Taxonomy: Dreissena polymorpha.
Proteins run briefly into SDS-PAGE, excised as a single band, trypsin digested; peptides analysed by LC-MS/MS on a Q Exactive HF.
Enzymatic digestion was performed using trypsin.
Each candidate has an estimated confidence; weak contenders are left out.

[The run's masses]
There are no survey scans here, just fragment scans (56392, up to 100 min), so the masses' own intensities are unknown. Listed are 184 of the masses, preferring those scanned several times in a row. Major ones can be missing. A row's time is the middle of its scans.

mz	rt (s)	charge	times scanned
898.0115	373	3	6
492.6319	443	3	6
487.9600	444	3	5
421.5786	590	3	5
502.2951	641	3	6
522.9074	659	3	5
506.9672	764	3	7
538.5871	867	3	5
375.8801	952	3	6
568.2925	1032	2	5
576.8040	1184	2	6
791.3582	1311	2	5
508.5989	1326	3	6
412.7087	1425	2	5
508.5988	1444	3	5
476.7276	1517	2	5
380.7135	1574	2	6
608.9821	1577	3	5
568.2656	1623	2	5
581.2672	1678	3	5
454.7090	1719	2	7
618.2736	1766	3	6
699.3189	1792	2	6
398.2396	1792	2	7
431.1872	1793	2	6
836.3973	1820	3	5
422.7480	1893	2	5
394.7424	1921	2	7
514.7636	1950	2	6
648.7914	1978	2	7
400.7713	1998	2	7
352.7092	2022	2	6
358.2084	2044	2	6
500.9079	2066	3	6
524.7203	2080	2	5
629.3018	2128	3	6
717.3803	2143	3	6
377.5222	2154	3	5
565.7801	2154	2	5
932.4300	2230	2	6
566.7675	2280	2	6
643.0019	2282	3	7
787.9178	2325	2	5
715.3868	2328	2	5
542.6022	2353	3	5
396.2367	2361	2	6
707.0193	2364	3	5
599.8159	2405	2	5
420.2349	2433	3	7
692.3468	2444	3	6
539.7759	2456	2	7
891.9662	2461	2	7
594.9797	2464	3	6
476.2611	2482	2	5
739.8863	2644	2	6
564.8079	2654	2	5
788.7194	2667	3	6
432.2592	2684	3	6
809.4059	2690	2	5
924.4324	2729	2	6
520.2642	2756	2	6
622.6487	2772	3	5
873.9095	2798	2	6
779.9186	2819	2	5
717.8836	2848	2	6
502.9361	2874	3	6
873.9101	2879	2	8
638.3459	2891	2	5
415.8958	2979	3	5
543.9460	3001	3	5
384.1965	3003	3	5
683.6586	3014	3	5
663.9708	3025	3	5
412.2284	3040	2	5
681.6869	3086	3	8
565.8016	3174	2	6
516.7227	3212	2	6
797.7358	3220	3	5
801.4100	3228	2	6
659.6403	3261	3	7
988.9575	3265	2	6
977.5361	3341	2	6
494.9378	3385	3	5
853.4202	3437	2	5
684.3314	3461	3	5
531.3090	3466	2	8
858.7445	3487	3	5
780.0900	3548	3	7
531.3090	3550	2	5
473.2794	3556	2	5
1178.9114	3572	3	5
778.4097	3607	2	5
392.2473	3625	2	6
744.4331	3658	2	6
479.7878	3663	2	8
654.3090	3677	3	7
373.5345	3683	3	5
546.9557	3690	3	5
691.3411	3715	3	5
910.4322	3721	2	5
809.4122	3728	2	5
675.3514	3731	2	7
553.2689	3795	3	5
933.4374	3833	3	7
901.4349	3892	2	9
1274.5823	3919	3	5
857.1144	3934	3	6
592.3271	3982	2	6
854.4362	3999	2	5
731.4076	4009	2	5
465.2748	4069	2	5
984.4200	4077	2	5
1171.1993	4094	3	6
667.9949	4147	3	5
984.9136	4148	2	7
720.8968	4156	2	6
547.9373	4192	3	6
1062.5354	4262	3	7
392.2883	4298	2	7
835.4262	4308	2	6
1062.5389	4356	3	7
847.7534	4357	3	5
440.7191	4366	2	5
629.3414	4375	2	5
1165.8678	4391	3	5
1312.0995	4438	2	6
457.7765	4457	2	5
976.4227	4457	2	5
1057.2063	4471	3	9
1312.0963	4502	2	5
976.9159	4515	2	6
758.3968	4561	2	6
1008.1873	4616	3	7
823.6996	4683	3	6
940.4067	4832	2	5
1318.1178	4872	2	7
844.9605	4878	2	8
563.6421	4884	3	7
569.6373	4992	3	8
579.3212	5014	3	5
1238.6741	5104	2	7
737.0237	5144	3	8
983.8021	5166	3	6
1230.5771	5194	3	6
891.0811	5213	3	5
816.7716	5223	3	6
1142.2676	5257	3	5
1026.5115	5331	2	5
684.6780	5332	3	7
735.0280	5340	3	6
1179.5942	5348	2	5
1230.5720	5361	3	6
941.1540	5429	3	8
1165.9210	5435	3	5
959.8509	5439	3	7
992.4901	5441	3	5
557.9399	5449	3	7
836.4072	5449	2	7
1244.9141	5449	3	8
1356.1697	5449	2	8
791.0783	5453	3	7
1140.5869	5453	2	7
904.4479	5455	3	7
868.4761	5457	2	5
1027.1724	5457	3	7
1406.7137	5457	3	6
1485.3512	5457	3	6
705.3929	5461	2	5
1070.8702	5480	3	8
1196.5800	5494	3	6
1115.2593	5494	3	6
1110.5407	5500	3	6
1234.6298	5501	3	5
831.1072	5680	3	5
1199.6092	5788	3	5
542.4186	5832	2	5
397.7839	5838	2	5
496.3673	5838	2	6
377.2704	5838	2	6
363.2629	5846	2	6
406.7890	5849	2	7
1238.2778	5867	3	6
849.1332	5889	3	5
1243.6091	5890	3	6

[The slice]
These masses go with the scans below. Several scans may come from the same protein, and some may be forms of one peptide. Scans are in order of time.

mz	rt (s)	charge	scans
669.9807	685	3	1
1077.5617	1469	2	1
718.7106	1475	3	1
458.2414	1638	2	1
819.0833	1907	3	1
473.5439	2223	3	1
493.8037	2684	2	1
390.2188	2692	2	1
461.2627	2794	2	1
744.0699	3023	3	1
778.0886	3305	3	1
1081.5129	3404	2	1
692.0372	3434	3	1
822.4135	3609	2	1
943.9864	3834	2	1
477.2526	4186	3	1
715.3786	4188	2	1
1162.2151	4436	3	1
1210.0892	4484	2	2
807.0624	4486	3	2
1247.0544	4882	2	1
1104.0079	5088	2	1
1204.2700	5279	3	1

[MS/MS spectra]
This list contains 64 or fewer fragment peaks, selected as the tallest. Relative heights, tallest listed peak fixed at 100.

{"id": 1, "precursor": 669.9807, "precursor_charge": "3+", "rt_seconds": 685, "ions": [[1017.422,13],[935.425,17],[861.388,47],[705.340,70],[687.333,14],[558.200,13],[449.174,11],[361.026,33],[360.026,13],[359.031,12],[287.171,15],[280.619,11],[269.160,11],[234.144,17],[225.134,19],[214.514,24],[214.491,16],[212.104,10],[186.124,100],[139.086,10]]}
Proposed sequence: GKTPGGAC[+57.0215]DTKTEPGTSESK
Certainty: 90%
Next best: -
From: Uncharacterized protein (DPMN_163810, A0A9D4ETZ5)
Assignments:
b2 186.124
y7 705.340
y17(2+) 861.388
y2 234.144
y9 935.425
b3 287.171
y7-H2O 687.333
internal PGGAC[+57.0215]D 558.200
b3-H2O 269.160
internal PGG 212.104

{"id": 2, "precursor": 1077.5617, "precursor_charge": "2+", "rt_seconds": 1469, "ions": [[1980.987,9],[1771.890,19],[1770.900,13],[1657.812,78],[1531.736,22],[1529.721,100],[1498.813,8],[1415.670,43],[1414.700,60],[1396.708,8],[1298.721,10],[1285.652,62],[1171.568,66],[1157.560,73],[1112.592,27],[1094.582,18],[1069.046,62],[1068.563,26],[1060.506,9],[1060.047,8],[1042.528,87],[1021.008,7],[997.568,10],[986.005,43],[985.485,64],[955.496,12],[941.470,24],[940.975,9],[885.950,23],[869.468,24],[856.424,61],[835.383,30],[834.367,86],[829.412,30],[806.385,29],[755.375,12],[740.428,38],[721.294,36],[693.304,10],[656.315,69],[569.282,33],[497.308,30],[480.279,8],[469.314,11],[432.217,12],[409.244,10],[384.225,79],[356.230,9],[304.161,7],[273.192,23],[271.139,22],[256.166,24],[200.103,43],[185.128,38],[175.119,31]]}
Proposed sequence: LAAQIKDEKDSVTVSHQER
Certainty: 99%
Next best: -
From: Delta(14)-sterol reductase (DPMN_089177, A0A9D4QYK9)
Assignments:
y13 1529.721
y9 1042.528
b4 384.225
y14 1657.812
y10 1157.560
y5 656.315
y17(2+) 985.485
y11 1285.652
p-NH3(2+) 1069.046
y7 856.424
y12 1414.700
internal AQ 200.103
b2 185.128
b7 740.428
y4 569.282
y1 175.119
b5 497.308
y14(2+) 829.412
b10 1112.592
p-H2O(2+) 1068.563
b3 256.166
b8 869.468
y16-NH3(2+) 941.470
y15(2+) 885.950
internal AAQ 271.139
y15+i 1771.890
b10-H2O 1094.582
y15 1770.900
y3 432.217
y8 955.496
y6 755.375
a5 469.314
b9 997.568
y16-H2O(2+) 940.975
a4 356.230
b14 1498.813
b5-NH3 480.279
y18(2+) 1021.008
y2 304.161

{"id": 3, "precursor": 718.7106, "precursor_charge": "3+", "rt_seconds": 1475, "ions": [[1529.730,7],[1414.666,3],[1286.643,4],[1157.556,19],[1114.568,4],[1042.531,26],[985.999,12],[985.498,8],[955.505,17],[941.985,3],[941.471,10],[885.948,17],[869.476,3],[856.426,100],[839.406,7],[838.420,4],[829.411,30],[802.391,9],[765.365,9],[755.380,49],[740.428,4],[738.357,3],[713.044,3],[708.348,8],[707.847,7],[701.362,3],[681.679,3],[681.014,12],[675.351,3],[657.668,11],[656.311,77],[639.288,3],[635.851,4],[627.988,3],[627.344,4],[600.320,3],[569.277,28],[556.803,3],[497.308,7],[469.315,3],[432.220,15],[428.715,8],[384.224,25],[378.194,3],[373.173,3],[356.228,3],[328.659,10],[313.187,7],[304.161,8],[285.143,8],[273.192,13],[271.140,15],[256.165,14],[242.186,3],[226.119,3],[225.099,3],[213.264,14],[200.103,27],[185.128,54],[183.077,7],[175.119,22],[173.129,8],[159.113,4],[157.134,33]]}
The same neutral mass as scan 2, in a different charge state and at about the same time. Recurring here: that scan's y7, y8, y9, y10, y13, y14(2+), y15(2+) and y17(2+).
Proposed sequence: LAAQIKDEKDSVTVSHQER
Certainty: 99%
Next best: -
From: Delta(14)-sterol reductase (DPMN_089177, A0A9D4QYK9)
Assignments:
y7 856.426
y5 656.311
b2 185.128
y6 755.380
a2 157.134
y14(2+) 829.411
y4 569.277
internal AQ 200.103
y9 1042.531
b4 384.224
y1 175.119
y10 1157.556
y15(2+) 885.948
y8 955.505
internal AAQ 271.140
y3 432.220
b3 256.165
y17(2+)+i 985.999
y18(3+) 681.014
y5(2+) 328.659
y16-NH3(2+) 941.471
y13(2+) 765.365
y2 304.161
y17(2+) 985.498
y7(2+) 428.715
y4(2+) 285.143
y12(2+)+i 708.348
y12(2+) 707.847
b5 497.308
internal AQI 313.187
y7-NH3 839.406
y13 1529.730
b7 740.428
y7-H2O 838.420
internal KDE 373.173
internal IK 242.186
internal SH 225.099
a4 356.228
b8 869.476
y6(2+) 378.194
y5-NH3 639.288
b10(2+) 556.803
a5 469.315
y6-NH3 738.357
p-NH3(3+) 713.044
b11(2+) 600.320

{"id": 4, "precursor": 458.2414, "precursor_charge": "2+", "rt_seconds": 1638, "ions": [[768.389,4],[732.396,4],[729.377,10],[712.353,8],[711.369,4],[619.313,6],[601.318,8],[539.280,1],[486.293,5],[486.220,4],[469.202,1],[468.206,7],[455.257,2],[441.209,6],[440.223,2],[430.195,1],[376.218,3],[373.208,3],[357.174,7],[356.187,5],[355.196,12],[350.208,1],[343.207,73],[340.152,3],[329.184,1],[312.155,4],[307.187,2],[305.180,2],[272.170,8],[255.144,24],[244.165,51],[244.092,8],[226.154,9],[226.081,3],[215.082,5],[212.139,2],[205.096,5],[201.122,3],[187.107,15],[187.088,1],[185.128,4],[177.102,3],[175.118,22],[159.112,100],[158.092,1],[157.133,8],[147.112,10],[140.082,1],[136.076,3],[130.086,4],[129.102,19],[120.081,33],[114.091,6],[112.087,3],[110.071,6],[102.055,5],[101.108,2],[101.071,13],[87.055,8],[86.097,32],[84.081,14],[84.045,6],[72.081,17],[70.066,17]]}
Proposed sequence: SVQDIEPK
Certainty: 99%
Next best: -
From: Delta(14)-sterol reductase (DPMN_089177, A0A9D4QYK9)
Assignments:
a2 159.112
y2 244.165
imm(L/I) 86.097
y1-H2O 129.102
imm(V) 72.081
imm(P) 70.066
b2 187.107
imm(K-NH3) 84.081
imm(Q) 101.071
y3-H2O 355.196
y6 729.377
y1 147.112
y2-H2O 226.154
internal QD 244.092
y5 601.318
y6-NH3 712.353
internal QDI 357.174
imm(E-H2O) 84.045
y4 486.293
imm(E) 102.055
y6-H2O 711.369
y1-NH3 130.086
internal QDIE 486.220
y3 373.208
imm(K) 101.108
b4 430.195

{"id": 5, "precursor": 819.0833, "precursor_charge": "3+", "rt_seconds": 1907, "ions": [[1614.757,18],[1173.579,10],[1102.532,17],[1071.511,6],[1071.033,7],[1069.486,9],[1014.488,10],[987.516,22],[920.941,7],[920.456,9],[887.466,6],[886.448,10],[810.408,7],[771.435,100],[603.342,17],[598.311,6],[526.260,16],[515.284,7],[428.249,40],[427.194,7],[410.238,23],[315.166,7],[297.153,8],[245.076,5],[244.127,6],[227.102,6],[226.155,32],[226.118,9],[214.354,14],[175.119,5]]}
Proposed sequence: ADKLSTPKPEQSADTDPASGNVVK
Certainty: 99%
Next best: -
From: Uncharacterized protein (DPMN_163810, A0A9D4ETZ5)
Assignments:
y8 771.435
b4 428.249
internal PK 226.155
b4-H2O 410.238
y10 987.516
y16 1614.757
y11 1102.532
y6 603.342
internal PASGNV 526.260
y12 1173.579
y9 886.448
y20(2+) 1014.488
y18(2+) 920.456
b3-H2O 297.153
b3 315.166
y21(2+) 1071.033
b5 515.284
internal PASGN 427.194
b11(2+) 598.311
internal PE 227.102
internal DK 244.127

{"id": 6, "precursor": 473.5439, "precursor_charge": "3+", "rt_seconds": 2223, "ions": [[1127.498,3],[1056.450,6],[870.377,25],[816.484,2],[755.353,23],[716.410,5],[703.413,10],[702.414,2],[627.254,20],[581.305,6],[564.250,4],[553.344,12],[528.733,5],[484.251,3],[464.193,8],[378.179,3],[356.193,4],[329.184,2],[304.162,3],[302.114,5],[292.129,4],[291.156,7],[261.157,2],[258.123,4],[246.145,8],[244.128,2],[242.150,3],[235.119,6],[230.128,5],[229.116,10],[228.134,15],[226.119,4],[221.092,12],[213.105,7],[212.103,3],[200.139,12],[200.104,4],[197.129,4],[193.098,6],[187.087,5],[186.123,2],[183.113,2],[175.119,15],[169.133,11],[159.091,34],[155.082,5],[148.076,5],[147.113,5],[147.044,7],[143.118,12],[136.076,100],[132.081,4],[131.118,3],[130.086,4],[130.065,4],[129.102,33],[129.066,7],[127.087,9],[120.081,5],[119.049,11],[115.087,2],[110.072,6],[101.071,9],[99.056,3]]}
Proposed sequence: YGAAWDKYC[+57.0215]ER
Certainty: 99%
Next best: -
From: Delta(14)-sterol reductase (DPMN_089177, A0A9D4QYK9)
Assignments:
imm(Y) 136.076
imm(W) 159.091
y6 870.377
y5 755.353
y4 627.254
y1 175.119
b2 221.092
internal GA-CO 101.071
y3 464.193
internal GA 129.066
y7 1056.450
a2 193.098
internal AW-CO 230.128
internal WD 302.114
y7(2+) 528.733
internal GAA 200.104
b3 292.129
y8(2+) 564.250
internal AW 258.123
y8 1127.498
y2 304.162
y5(2+) 378.179
internal DK 244.128

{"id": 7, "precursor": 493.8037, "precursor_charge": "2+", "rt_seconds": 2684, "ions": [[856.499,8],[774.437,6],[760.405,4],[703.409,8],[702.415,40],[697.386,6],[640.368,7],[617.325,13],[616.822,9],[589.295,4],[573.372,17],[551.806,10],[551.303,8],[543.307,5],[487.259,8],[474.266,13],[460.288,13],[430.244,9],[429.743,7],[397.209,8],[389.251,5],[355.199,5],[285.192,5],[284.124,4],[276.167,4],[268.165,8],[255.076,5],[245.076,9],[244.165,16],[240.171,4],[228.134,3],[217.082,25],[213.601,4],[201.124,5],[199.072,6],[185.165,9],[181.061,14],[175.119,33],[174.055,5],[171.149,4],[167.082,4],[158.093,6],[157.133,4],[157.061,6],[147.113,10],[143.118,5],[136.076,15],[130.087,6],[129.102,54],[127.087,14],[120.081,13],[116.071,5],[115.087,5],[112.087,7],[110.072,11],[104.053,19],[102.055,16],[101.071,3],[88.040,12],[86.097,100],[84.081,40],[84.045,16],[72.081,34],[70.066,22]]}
Proposed sequence: unknown

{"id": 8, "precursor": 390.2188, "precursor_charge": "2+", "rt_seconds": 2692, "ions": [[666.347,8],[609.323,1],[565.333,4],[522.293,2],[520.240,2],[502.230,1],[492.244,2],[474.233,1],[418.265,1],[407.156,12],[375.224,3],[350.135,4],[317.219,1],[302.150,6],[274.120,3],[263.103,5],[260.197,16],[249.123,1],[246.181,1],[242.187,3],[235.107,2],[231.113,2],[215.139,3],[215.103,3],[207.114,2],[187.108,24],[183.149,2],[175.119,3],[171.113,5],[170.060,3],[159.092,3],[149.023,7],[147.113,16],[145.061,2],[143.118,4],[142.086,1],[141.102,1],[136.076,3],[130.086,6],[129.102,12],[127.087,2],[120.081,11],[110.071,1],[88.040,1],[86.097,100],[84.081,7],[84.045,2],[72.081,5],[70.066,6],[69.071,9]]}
Proposed sequence: IGSFDIK
Certainty: 99%
Next best: -
From: Delta(14)-sterol reductase (DPMN_089177, A0A9D4QYK9)
Assignments:
imm(L/I) 86.097
y2 260.197
y1 147.113
y1-H2O 129.102
internal GSFD 407.156
imm(F) 120.081
y6 666.347
imm(K-NH3) 84.081
y1-NH3 130.086
internal FD 263.103
b2 171.113
internal SFD 350.135
a2 143.118
y3 375.224
y2-H2O 242.187
a5 492.244
internal SF 235.107
y4 522.293
b5 520.240
internal GS 145.061
internal SF-CO 207.114
y5 609.323
imm(D) 88.040
b5-H2O 502.230

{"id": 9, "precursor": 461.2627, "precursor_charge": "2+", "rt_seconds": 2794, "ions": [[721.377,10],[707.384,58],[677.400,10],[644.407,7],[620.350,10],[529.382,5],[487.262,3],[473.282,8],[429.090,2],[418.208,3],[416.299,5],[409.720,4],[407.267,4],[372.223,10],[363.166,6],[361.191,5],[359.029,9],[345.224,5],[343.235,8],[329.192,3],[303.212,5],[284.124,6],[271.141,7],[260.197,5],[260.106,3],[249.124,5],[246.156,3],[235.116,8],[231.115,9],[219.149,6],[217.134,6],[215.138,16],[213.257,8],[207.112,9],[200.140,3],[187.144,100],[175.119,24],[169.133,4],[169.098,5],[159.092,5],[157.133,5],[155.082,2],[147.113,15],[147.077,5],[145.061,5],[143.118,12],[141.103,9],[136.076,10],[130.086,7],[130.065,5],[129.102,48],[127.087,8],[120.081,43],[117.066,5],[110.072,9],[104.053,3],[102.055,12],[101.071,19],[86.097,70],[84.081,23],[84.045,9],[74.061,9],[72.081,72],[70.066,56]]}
Proposed sequence: TLSFQVAR
Certainty: 99%
Next best: -
From: Phenylalanyl tRNA synthetase beta chain core domain-containing protein (DPMN_130578, A0A9D4H7U7)
Assignments:
a2 187.144
imm(V) 72.081
imm(L/I) 86.097
y6 707.384
imm(F) 120.081
y1 175.119
imm(Q) 101.071
b2 215.138
y5 620.350
imm(Q-NH3) 84.045
a1 74.061
y4 473.282
internal SFQ 363.166
y3 345.224
y2 246.156

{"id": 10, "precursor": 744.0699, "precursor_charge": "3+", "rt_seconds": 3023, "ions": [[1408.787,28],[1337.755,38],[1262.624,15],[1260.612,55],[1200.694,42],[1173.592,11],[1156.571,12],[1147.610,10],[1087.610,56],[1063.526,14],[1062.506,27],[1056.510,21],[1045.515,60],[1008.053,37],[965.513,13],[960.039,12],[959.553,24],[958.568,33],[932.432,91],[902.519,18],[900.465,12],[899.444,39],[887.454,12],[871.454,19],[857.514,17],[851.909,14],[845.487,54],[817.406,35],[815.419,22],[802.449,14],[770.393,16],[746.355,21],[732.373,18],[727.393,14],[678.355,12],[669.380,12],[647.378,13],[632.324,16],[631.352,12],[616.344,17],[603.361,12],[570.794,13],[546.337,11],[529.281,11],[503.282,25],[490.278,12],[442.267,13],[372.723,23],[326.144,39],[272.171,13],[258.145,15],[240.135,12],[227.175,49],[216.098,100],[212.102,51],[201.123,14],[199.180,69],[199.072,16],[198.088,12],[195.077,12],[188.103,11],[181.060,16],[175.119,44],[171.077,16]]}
Proposed sequence: TNPNNPALAHLETIPTSVGKR
Certainty: 99%
Next best: -
From: Delta(14)-sterol reductase (DPMN_089177, A0A9D4QYK9)
Assignments:
b2 216.098
y10 1087.610
y16(2+) 845.487
y1 175.119
y11 1200.694
internal NPN 326.144
y12 1337.755
y19(2+) 1008.053
y9 958.568
y13 1408.787
y7(2+) 372.723
y8 857.514
b2-NH3 199.072
y6 647.378
internal PALAHL 603.361
internal PALAH 490.278
y12(2+) 669.380
b2-H2O 198.088
a2 188.103
y5 546.337

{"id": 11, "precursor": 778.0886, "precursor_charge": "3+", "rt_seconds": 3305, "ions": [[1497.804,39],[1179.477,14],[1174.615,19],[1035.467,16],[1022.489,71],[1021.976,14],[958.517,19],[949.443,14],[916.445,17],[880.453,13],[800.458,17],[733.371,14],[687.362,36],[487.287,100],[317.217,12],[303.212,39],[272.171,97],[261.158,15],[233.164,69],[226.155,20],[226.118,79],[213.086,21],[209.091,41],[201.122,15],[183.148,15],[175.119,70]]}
Proposed sequence: IFDTQTKPLLSESALAEPKDK as its M+1 isotope
Certainty: 90%
Next best: -
From: Uncharacterized protein (DPMN_163810, A0A9D4ETZ5)
Assignments:
y4 487.287
a2 233.164
y14 1497.804
y6 687.362
y9 958.517
y11 1174.615
y7 800.458
b2 261.158

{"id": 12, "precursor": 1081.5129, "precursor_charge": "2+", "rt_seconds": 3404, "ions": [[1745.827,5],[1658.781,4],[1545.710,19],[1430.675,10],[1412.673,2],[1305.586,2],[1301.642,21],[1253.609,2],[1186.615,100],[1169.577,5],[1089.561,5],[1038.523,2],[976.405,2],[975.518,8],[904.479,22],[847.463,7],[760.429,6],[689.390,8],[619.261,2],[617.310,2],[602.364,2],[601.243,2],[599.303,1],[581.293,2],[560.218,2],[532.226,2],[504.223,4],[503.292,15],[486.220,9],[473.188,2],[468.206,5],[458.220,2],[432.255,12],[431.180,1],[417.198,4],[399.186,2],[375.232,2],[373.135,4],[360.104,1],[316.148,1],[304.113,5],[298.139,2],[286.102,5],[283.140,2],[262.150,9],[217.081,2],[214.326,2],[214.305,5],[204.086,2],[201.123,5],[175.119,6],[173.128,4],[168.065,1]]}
Proposed sequence: ISTDSLDEDPNAGSASVAGLSR
Certainty: 95%
Next best: -
From: Uncharacterized protein (DPMN_163810, A0A9D4ETZ5)
Assignments:
y13 1186.615
y10 904.479
y14 1301.642
y16 1545.710
y5 503.292
y4 432.255
y15 1430.675
b5-H2O 486.220
y2 262.150
y11 975.518
y7 689.390
y9 847.463
y8 760.429
y1 175.119
y12 1089.561
y18 1745.827
y13-NH3 1169.577
b2 201.123
internal STD 304.113
internal STD-H2O 286.102
b4 417.198
y17 1658.781
a2 173.128
b5 504.223
internal LDED 473.188
b4-H2O 399.186
y6 602.364
internal DSL-H2O 298.139
internal PNA 283.140
b9 976.405
y3 375.232
internal TD 217.081
b6 617.310
y15-H2O 1412.673
internal DED 360.104
internal DSL 316.148
b6-H2O 599.303

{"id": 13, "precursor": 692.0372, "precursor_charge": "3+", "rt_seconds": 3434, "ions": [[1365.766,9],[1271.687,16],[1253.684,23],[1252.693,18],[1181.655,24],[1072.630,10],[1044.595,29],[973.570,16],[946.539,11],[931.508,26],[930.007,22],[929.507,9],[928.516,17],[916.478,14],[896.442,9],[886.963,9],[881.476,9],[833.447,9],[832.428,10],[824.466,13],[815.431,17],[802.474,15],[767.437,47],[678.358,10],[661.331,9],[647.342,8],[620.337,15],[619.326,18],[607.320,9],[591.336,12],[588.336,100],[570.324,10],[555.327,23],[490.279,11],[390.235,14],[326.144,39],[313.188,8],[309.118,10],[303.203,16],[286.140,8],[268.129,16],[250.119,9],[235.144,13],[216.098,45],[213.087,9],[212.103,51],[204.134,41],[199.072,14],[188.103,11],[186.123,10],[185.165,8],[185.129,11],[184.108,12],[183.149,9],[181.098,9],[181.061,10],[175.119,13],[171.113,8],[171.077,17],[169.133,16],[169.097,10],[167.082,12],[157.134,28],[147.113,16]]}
Against scan 10, the neutral mass is about 156.10 Da lighter. Recurring here: that scan's b2. Shifted by that mass: that scan's y5 to 390.235 (y4 here), y9 to 802.474 (y8 here), y10 to 931.508 (y9 here), y11 to 1044.595 (y10 here), y12 to 1181.655 (y11 here).
Proposed sequence: TNPNNPALAHLETIPTSVGK
Certainty: 99%
Next best: -
From: Delta(14)-sterol reductase (DPMN_089177, A0A9D4QYK9)
Assignments:
y6 588.336
internal NP 212.103
y15(2+) 767.437
b2 216.098
y2 204.134
internal NPN 326.144
y10 1044.595
internal AL-CO 157.134
y9 931.508
y11 1181.655
y18(2+) 930.007
y12 1252.693
internal PTS-H2O 268.129
y3 303.203
y1 147.113
y8 802.474
y18(3+) 620.337
y4 390.235
b2-NH3 199.072
y16(2+) 824.466
internal NP-CO 184.108
y11(2+) 591.336
internal PALAH 490.279
a2 188.103
internal AL 185.129
internal PA 169.097
y2-H2O 186.123
y6-H2O 570.324
internal PNNPAL 607.320
y17(2+) 881.476
y13 1365.766
internal PTS 286.140

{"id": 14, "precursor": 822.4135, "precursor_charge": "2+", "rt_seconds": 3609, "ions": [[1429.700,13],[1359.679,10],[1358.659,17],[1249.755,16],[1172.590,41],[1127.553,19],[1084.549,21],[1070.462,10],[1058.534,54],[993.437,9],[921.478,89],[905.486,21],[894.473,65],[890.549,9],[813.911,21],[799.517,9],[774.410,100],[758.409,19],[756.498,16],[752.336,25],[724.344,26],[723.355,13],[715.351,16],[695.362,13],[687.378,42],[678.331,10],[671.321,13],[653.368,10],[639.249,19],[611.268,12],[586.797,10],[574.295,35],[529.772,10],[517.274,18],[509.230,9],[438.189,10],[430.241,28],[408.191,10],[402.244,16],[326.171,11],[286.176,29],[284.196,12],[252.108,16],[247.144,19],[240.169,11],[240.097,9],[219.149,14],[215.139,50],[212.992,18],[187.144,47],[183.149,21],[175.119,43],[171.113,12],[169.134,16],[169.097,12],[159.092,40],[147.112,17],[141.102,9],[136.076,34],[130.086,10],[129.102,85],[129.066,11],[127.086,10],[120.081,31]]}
Proposed sequence: TLAWNHFSLGSPASR
Certainty: 90%
Next best: -
From: Fibrinogen C-terminal domain-containing protein (DPMN_129865, A0A9D4H1Y3)
Assignments:
y8 774.410
y9 921.478
y10 1058.534
b2 215.139
a2 187.144
y1 175.119
y7 687.378
y11 1172.590
imm(W) 159.092
y6 574.295
imm(F) 120.081
b3 286.176
y4 430.241
p-NH3(2+) 813.911
b10 1127.553
y5 517.274
y12 1358.659
y13(2+) 715.351
internal NH 252.108
a6 695.362
b6 723.355
y12-NH3(2+) 671.321
y13 1429.700
internal PA 169.097
internal LG 171.113
y11(2+) 586.797
y10(2+) 529.772
internal WNH 438.189
internal PA-CO 141.102

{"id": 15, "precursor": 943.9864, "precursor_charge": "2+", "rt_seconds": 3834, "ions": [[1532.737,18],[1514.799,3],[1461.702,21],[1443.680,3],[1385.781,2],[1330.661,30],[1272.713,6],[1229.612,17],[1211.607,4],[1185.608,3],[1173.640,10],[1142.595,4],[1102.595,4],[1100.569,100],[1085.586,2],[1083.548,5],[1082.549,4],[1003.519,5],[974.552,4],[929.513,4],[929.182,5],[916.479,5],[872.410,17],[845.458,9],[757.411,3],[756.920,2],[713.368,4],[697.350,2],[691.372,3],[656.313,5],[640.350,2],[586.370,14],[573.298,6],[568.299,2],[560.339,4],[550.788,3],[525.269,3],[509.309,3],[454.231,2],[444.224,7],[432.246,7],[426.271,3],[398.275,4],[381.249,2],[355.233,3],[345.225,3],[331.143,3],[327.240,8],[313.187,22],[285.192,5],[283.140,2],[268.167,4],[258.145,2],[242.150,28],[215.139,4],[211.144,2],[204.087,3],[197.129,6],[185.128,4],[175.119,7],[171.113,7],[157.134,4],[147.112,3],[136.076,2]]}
Proposed sequence: IGAIAMTEPSAGSDLQGIR
Certainty: 99%
Next best: -
From: Long-chain specific acyl-CoA dehydrogenase, mitochondrial (DPMN_077922, A0A9D3YPJ5)
Assignments:
y11 1100.569
y13 1330.661
b3 242.150
internal GAIA 313.187
y14 1461.702
y15 1532.737
y12 1229.612
y5 586.370
a4 327.240
b2 171.113
y1 175.119
y9 916.479
y10 1003.519
y11-NH3 1083.548
y12-H2O 1211.607
y11-H2O 1082.549
internal AI 185.128
internal AI-CO 157.134
a5 398.275
b4 355.233
y14-H2O 1443.680
y11(2+) 550.788
b5 426.271
y3 345.225
b7-H2O 640.350

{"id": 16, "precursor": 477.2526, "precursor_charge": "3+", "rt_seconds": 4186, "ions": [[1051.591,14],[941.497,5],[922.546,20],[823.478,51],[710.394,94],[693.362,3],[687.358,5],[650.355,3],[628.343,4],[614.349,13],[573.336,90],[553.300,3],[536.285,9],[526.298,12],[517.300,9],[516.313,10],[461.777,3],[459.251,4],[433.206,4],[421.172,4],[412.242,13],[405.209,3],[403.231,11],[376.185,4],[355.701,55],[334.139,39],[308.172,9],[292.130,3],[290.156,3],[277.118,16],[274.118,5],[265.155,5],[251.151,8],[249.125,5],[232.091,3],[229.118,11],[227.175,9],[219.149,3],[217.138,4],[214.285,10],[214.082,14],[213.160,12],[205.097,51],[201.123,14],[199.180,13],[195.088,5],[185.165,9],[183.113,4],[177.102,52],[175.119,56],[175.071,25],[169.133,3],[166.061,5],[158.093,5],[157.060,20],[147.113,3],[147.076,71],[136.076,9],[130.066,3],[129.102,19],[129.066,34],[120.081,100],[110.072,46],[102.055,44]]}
Proposed sequence: SSGFEVIHGLLDR
Certainty: 99%
Next best: -
From: Phenylalanyl tRNA synthetase beta chain core domain-containing protein (DPMN_130578, A0A9D4H7U7)
Assignments:
imm(F) 120.081
y6 710.394
y5 573.336
a2 147.076
y1 175.119
y6(2+) 355.701
internal GF-CO 177.102
y7 823.478
internal GF 205.097
imm(H) 110.072
imm(E) 102.055
internal GFE 334.139
b2 175.071
b2-H2O 157.060
y8 922.546
internal FE 277.118
y9 1051.591
internal EV-CO 201.123
b3-H2O 214.082
internal LL-CO 199.180
y7(2+) 412.242
internal VI 213.160
y9(2+) 526.298
y3 403.231
internal EV 229.118
y4 516.313
internal IHG 308.172
internal VI-CO 185.165
internal LL 227.175
internal IH 251.151
internal HG 195.088
internal FE-CO 249.125
internal SGF-H2O 274.118
y1-NH3 158.093
y11(2+) 628.343
internal SGFE 421.172
internal GFEV 433.206
internal FEV 376.185
internal SGF 292.130
y8(2+) 461.777
y6-NH3 693.362
b3 232.091

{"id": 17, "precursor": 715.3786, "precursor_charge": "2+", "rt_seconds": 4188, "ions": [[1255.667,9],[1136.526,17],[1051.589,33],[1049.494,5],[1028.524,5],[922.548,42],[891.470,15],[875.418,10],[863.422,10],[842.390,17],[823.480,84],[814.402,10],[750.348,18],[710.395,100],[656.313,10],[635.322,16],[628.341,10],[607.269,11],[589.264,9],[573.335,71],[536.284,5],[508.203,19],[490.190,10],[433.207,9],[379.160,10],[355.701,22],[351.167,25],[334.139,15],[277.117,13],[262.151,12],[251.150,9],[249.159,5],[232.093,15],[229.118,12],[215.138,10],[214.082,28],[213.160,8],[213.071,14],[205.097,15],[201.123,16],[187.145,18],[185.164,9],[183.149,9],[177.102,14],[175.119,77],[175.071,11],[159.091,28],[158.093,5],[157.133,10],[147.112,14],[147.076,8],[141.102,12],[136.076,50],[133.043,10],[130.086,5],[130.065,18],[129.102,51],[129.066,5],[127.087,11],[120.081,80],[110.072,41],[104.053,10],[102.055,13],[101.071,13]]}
Same neutral mass as scan 16, at another charge and at about the same time. The peaks in common include that scan's y1, y5, y6, y6(2+), y7, y8, y9 and y11(2+).
Proposed sequence: SSGFEVIHGLLDR
Certainty: 99%
Next best: -
From: Phenylalanyl tRNA synthetase beta chain core domain-containing protein (DPMN_130578, A0A9D4H7U7)
Assignments:
y6 710.395
y7 823.480
imm(F) 120.081
y1 175.119
y5 573.335
y8 922.548
imm(H) 110.072
y9 1051.589
b3-H2O 214.082
a4 351.167
y6(2+) 355.701
b5 508.203
internal EV-CO 201.123
b3 232.093
internal GFE 334.139
internal GF 205.097
internal GF-CO 177.102
imm(E) 102.055
internal FE 277.117
internal EV 229.118
b2 175.071
b6 607.269
y11(2+) 628.341
b5-H2O 490.190
b4 379.160
b6-H2O 589.264
y11 1255.667
internal VI-CO 185.164
internal GFEV 433.207
a2 147.076
internal VI 213.160
y1-NH3 158.093
Likely interfering peptide: HLQYGGWPASGEIDIMESR (3+, m/z 716.01): b2 251.150, y2 262.151, y5 635.322, b6 656.313, y6 750.348, b7 842.390, y9 1049.494, y10 1136.526

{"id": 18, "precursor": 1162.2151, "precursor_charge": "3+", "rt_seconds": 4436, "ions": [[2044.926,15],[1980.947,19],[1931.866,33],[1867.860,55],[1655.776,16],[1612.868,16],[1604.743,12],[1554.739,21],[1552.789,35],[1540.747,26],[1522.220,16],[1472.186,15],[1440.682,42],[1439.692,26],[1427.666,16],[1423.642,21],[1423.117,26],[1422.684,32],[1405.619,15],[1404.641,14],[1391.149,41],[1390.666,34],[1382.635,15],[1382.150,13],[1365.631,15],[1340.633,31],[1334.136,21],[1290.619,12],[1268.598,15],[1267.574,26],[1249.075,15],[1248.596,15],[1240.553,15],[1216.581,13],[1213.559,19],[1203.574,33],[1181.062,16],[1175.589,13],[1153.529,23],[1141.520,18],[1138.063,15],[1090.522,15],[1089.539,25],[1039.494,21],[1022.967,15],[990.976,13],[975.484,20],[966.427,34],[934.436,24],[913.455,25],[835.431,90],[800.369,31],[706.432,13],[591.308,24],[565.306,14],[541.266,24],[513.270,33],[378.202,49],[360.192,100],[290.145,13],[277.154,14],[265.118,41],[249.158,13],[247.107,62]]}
Proposed sequence: YTLYVNSFASGHVLPDDLSHNNGM[+15.9949]PFSTIDR as its M+1 isotope
Certainty: 99%
Next best: -
From: Fibrinogen C-terminal domain-containing protein (DPMN_129865, A0A9D4H1Y3)
Assignments:
b3-H2O 360.192
y7 835.431
b2-H2O 247.107
y17-CH4SO 1867.860
b3 378.202
b2 265.118
b14 1552.789
y17(2+) 966.427
b11 1203.574
a4 513.270
y17 1931.866
b13-NH3 1422.684
b12 1340.633
b13 1439.692
y11 1267.574
y14-CH4SO 1540.747
y10-CH4SO 1089.539
y17-CH4SO(2+) 934.436
b4 541.266
y5 591.308
y10 1153.529
y9 1039.494
y9-CH4SO 975.484
y18-CH4SO 1980.947
y15-CH4SO 1655.776
y13-CH4SO 1427.666
y23(2+) 1248.596
y18 2044.926
y25(2+) 1365.631
y18(2+) 1022.967
y27(2+) 1472.186
internal LY 277.154
y12 1404.641
internal LY-CO 249.158
y23-CH4SO(2+) 1216.581
y2 290.145
y18-CH4SO(2+) 990.976
y14 1604.743

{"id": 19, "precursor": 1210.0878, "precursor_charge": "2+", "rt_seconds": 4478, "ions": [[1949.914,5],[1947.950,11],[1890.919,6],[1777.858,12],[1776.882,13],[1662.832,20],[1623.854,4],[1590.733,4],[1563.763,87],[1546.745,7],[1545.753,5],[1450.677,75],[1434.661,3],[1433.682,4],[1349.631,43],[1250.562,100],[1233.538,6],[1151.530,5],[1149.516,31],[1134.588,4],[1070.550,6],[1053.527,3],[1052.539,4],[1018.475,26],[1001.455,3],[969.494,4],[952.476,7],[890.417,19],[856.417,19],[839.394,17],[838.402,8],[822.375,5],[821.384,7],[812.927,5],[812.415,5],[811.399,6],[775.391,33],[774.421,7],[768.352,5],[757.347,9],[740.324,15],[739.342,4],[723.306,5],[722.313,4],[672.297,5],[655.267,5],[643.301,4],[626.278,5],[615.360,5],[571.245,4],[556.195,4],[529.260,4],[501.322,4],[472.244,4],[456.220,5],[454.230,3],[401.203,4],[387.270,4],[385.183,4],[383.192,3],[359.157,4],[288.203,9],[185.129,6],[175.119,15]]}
Proposed sequence: ALTDAGNNVLTVTMQDC[+57.0215]NNVIR
Certainty: 99%
Next best: -
From: Fibrinogen C-terminal domain-containing protein (DPMN_129865, A0A9D4H1Y3)
Assignments:
y10 1250.562
y13 1563.763
y12 1450.677
y11 1349.631
y6 775.391
y9 1149.516
y8 1018.475
y14 1662.832
y7 890.417
b9 856.417
b9-NH3 839.394
b8-NH3 740.324
y1 175.119
y15 1776.882
y17 1947.950
y2 288.203
b8 757.347
b9-H2O 838.402
y13-NH3 1546.745
b10-NH3 952.476
y16 1890.919
y10-NH3 1233.538
b2 185.129
b11 1070.550
y13-H2O 1545.753
b7-NH3 626.278
y5 615.360
b7 643.301
b4 401.203
y3 387.270
b8-H2O 739.342
b6 529.260
b5 472.244
b11-H2O 1052.539
internal GNNV 385.183
b10 969.494
b4-H2O 383.192
b11-NH3 1053.527
b5-H2O 454.230
y8-NH3 1001.455

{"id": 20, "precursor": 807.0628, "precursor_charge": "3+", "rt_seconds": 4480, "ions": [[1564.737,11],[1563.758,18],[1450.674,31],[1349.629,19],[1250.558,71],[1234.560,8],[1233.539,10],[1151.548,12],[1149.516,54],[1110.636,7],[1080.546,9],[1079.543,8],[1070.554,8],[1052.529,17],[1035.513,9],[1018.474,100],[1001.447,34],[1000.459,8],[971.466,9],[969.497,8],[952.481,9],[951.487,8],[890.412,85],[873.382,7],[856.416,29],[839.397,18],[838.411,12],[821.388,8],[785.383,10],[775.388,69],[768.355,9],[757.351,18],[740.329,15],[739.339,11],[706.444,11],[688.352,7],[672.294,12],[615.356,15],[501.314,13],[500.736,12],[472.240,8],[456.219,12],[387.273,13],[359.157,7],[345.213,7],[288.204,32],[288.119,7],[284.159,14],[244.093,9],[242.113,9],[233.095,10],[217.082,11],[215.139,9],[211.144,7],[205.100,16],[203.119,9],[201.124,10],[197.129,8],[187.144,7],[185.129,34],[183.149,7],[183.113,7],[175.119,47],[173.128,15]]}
The same neutral mass as scan 19, in a different charge state and at about the same time. Shared peaks include scan 19's y6, y7, y8, y9, y10, y11, y12 and y13.
Proposed sequence: ALTDAGNNVLTVTMQDC[+57.0215]NNVIR
Certainty: 99%
Next best: -
From: Fibrinogen C-terminal domain-containing protein (DPMN_129865, A0A9D4H1Y3)
Assignments:
y8 1018.474
y7 890.412
y10 1250.558
y6 775.388
y9 1149.516
y1 175.119
y8-NH3 1001.447
b2 185.129
y2 288.204
y12 1450.674
b9 856.416
y11 1349.629
y13 1563.758
b8 757.351
b9-NH3 839.397
b11-H2O 1052.529
internal TM-CO 205.100
b8-NH3 740.329
y5 615.356
internal TV-CO 173.128
y4 501.314
y3 387.273
b9-H2O 838.411
y8-H2O(2+) 500.736
internal TD 217.082
b8-H2O 739.339
internal TM 233.095
y10-NH3 1233.539
internal TV 201.124
b10-NH3 952.481
internal QD 244.093
internal LT 215.139
b10 969.497
internal LT-H2O 197.129
b10-H2O 951.487
b5 472.240
b11 1070.554
y8-H2O 1000.459
internal TV-H2O 183.113
internal TDA 288.119
internal LT-CO 187.144
y7-NH3 873.382

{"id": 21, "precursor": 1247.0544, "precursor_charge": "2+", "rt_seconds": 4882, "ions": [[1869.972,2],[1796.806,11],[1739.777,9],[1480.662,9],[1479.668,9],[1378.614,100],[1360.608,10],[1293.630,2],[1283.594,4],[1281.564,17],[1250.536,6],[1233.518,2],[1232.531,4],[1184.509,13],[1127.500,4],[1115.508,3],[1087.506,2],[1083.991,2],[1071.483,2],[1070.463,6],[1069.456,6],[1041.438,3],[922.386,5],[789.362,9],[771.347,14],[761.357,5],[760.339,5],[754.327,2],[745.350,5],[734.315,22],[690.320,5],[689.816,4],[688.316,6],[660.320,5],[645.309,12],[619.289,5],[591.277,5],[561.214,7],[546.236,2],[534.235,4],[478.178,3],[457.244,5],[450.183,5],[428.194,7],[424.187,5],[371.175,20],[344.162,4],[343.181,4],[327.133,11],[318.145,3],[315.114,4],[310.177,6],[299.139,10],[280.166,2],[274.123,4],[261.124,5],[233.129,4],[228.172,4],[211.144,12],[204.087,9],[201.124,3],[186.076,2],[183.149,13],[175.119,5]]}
Proposed sequence: YYPLC[+57.0215]GPYTPPGGFYDGMFYK
Certainty: 99%
Next best: -
From: Fibrinogen C-terminal domain-containing protein (DPMN_129865, A0A9D4H1Y3)
Assignments:
y12 1378.614
internal PLC[+57.0215] 371.175
y11 1281.564
y10 1184.509
internal PL-CO 183.149
y5 645.309
internal PL 211.144
y16 1796.806
b2 327.133
a2 299.139
y12-H2O 1360.608
y13+i 1480.662
y13 1479.668
y15 1739.777
y8 1070.463
y2 310.177
internal PLC[+57.0215]GPY 688.316
y6 760.339
y3 457.244
internal YP 261.124
internal PPGGFY 619.289
y12(2+)+i 690.320
b3 424.187
internal LC[+57.0215] 274.123
internal YP-CO 233.129
internal C[+57.0215]GP 315.114
y12(2+) 689.816
y9 1127.500
internal C[+57.0215]GPY 478.178
b9 1115.508
internal GPY 318.145
b6 754.327
y19(2+) 1083.991

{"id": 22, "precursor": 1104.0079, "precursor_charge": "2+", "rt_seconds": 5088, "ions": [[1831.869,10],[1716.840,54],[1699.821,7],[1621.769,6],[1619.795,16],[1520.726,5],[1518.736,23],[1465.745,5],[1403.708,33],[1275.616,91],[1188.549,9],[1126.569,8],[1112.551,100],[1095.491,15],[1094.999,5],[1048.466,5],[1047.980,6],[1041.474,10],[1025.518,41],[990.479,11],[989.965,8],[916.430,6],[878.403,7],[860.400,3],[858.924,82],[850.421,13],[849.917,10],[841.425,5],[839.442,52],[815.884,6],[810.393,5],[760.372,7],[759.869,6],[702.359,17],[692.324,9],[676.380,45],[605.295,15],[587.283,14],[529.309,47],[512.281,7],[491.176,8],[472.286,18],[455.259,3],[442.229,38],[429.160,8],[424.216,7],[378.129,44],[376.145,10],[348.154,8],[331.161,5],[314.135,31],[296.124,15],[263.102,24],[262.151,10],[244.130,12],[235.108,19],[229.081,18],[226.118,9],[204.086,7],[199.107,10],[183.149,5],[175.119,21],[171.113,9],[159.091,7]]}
Proposed sequence: [+42.0106]-ADFDPTDKYSWYFGPLSR
Certainty: 99%
Next best: -
From: Adapter molecule Crk (DPMN_008509, A0A9D4MV96)
Assignments:
y9 1112.551
y10 1275.616
y14(2+) 858.924
y14 1716.840
y7 839.442
y5 529.309
y6 676.380
internal DFD 378.129
y8 1025.518
internal PTDK 442.229
y11 1403.708
internal DPT 314.135
internal DF 263.102
y12 1518.736
y1 175.119
internal DF-CO 235.108
b2 229.081
y4 472.286
y11(2+) 702.359
y13 1619.795
p-NH3(2+) 1095.491
internal PTDKY 605.295
internal DPT-H2O 296.124
y14-H2O(2+)+i 850.421
internal DK 244.130
y14-H2O(2+) 849.917
y2 262.151
internal PT 199.107
y15 1831.869
b3 376.145
internal PT-CO 171.113
internal PTDKYS 692.324
a3 348.154
y16(2+) 989.965
internal DPTD 429.160
b4 491.176
y12(2+)+i 760.372
y5-NH3 512.281
y14-NH3 1699.821
imm(W) 159.091
y12(2+) 759.869
y15(2+) 916.430
p-H2O(2+) 1094.999
y13(2+) 810.393
y4-NH3 455.259

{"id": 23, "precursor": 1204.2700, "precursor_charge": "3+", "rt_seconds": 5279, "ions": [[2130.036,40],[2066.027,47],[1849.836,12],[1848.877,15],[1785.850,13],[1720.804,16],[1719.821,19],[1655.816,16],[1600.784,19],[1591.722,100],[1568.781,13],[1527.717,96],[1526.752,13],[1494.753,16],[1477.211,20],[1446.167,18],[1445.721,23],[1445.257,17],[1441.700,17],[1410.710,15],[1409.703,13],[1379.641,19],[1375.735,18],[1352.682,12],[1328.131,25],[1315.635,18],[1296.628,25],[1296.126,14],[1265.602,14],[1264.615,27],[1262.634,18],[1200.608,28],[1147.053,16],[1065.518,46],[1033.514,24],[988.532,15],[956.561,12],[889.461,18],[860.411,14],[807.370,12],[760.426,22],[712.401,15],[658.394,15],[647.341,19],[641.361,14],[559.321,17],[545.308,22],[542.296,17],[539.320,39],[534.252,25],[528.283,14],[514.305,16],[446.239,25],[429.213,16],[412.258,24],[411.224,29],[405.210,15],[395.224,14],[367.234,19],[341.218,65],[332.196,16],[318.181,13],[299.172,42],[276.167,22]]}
Proposed sequence: LNLAFVANLFNTYPALEKPDDM[+15.9949]EVELIEETR
Certainty: 99%
Next best: -
From: Uncharacterized protein (DPMN_006176, A0A9D4RXI0)
Assignments:
y13 1591.722
y13-CH4SO 1527.717
b3 341.218
y18-CH4SO 2066.027
y18(2+) 1065.518
internal NLA 299.172
y18 2130.036
internal PALEK 539.320
internal PALE 411.224
y10-CH4SO 1200.608
y10 1264.615
y22-CH4SO(2+)+i 1296.628
y22(2+) 1328.131
y4 534.252
internal NLAF 446.239
b4 412.258
y2 276.167
y6 760.426
y25(2+) 1477.211
y14 1719.821
y11 1379.641
y5 647.341
y11-CH4SO 1315.635
y7 889.461
b5-NH3 542.296
y24(2+) 1441.700
b5 559.321
y26-CH4SO(2+) 1494.753
y19(2+) 1147.053
internal LAF 332.196
y14-CH4SO 1655.816
y8 988.532
y3 405.210
b6 658.394
b7-NH3 712.401
y15 1848.877
b6-NH3 641.361
y14(2+) 860.411
y22-CH4SO(2+) 1296.126
b4-NH3 395.224
y24-CH4SO(2+) 1409.703
y26(2+) 1526.752
internal AFV 318.181
b9 956.561
b24-H2O(2+) 1352.682

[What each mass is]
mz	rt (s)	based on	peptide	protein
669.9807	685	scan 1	GKTPGGAC[+57.0215]DTKTEPGTSESK	Uncharacterized protein (A0A9D4ETZ5)
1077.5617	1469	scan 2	LAAQIKDEKDSVTVSHQER	Delta(14)-sterol reductase (A0A9D4QYK9)
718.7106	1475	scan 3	LAAQIKDEKDSVTVSHQER	Delta(14)-sterol reductase (A0A9D4QYK9)
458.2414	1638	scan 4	SVQDIEPK	Delta(14)-sterol reductase (A0A9D4QYK9)
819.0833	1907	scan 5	ADKLSTPKPEQSADTDPASGNVVK	Uncharacterized protein (A0A9D4ETZ5)
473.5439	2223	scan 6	YGAAWDKYC[+57.0215]ER	Delta(14)-sterol reductase (A0A9D4QYK9)
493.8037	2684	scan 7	unknown	-
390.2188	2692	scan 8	IGSFDIK	Delta(14)-sterol reductase (A0A9D4QYK9)
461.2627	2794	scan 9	TLSFQVAR	Phenylalanyl tRNA synthetase beta chain core domain-containing protein (A0A9D4H7U7)
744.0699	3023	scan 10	TNPNNPALAHLETIPTSVGKR	Delta(14)-sterol reductase (A0A9D4QYK9)
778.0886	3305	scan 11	IFDTQTKPLLSESALAEPKDK as its M+1 isotope	Uncharacterized protein (A0A9D4ETZ5)
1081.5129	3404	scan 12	ISTDSLDEDPNAGSASVAGLSR	Uncharacterized protein (A0A9D4ETZ5)
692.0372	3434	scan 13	TNPNNPALAHLETIPTSVGK	Delta(14)-sterol reductase (A0A9D4QYK9)
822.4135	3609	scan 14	TLAWNHFSLGSPASR	Fibrinogen C-terminal domain-containing protein (A0A9D4H1Y3)
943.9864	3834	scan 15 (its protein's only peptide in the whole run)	IGAIAMTEPSAGSDLQGIR	Long-chain specific acyl-CoA dehydrogenase, mitochondrial (A0A9D3YPJ5) (rests on one peptide)
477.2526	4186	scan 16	SSGFEVIHGLLDR	Phenylalanyl tRNA synthetase beta chain core domain-containing protein (A0A9D4H7U7)
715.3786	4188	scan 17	SSGFEVIHGLLDR	Phenylalanyl tRNA synthetase beta chain core domain-containing protein (A0A9D4H7U7)
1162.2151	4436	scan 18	YTLYVNSFASGHVLPDDLSHNNGM[+15.9949]PFSTIDR as its M+1 isotope	Fibrinogen C-terminal domain-containing protein (A0A9D4H1Y3)
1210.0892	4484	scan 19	ALTDAGNNVLTVTMQDC[+57.0215]NNVIR	Fibrinogen C-terminal domain-containing protein (A0A9D4H1Y3)
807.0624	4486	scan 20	ALTDAGNNVLTVTMQDC[+57.0215]NNVIR	Fibrinogen C-terminal domain-containing protein (A0A9D4H1Y3)
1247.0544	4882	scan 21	YYPLC[+57.0215]GPYTPPGGFYDGMFYK	Fibrinogen C-terminal domain-containing protein (A0A9D4H1Y3)
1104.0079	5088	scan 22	[+42.0106]-ADFDPTDKYSWYFGPLSR	Adapter molecule Crk (A0A9D4MV96)
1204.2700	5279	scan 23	LNLAFVANLFNTYPALEKPDDM[+15.9949]EVELIEETR	Uncharacterized protein (A0A9D4RXI0)

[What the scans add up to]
- Scans 1, 5, 11 and 12: 4 peptides of Uncharacterized protein (DPMN_163810, A0A9D4ETZ5). These scans cover residues 396-415, 430-453 and 704-746 of its 778 residues.
- Scans 2, 3, 4, 6, 8, 10 and 13: 6 peptides of Delta(14)-sterol reductase (DPMN_089177, A0A9D4QYK9). These scans cover residues 77-95, 99-106, 291-297, 424-444 and 506-516 of its 526 residues.
- Scans 9, 16 and 17: 2 peptides of Phenylalanyl tRNA synthetase beta chain core domain-containing protein (DPMN_130578, A0A9D4H7U7). These scans cover residues 45-52 and 106-118 of its 190 residues.
- Scans 14, 18, 19, 20 and 21: 4 peptides of Fibrinogen C-terminal domain-containing protein (DPMN_129865, A0A9D4H1Y3). These scans cover residues 133-200 and 228-248 of its 267 residues.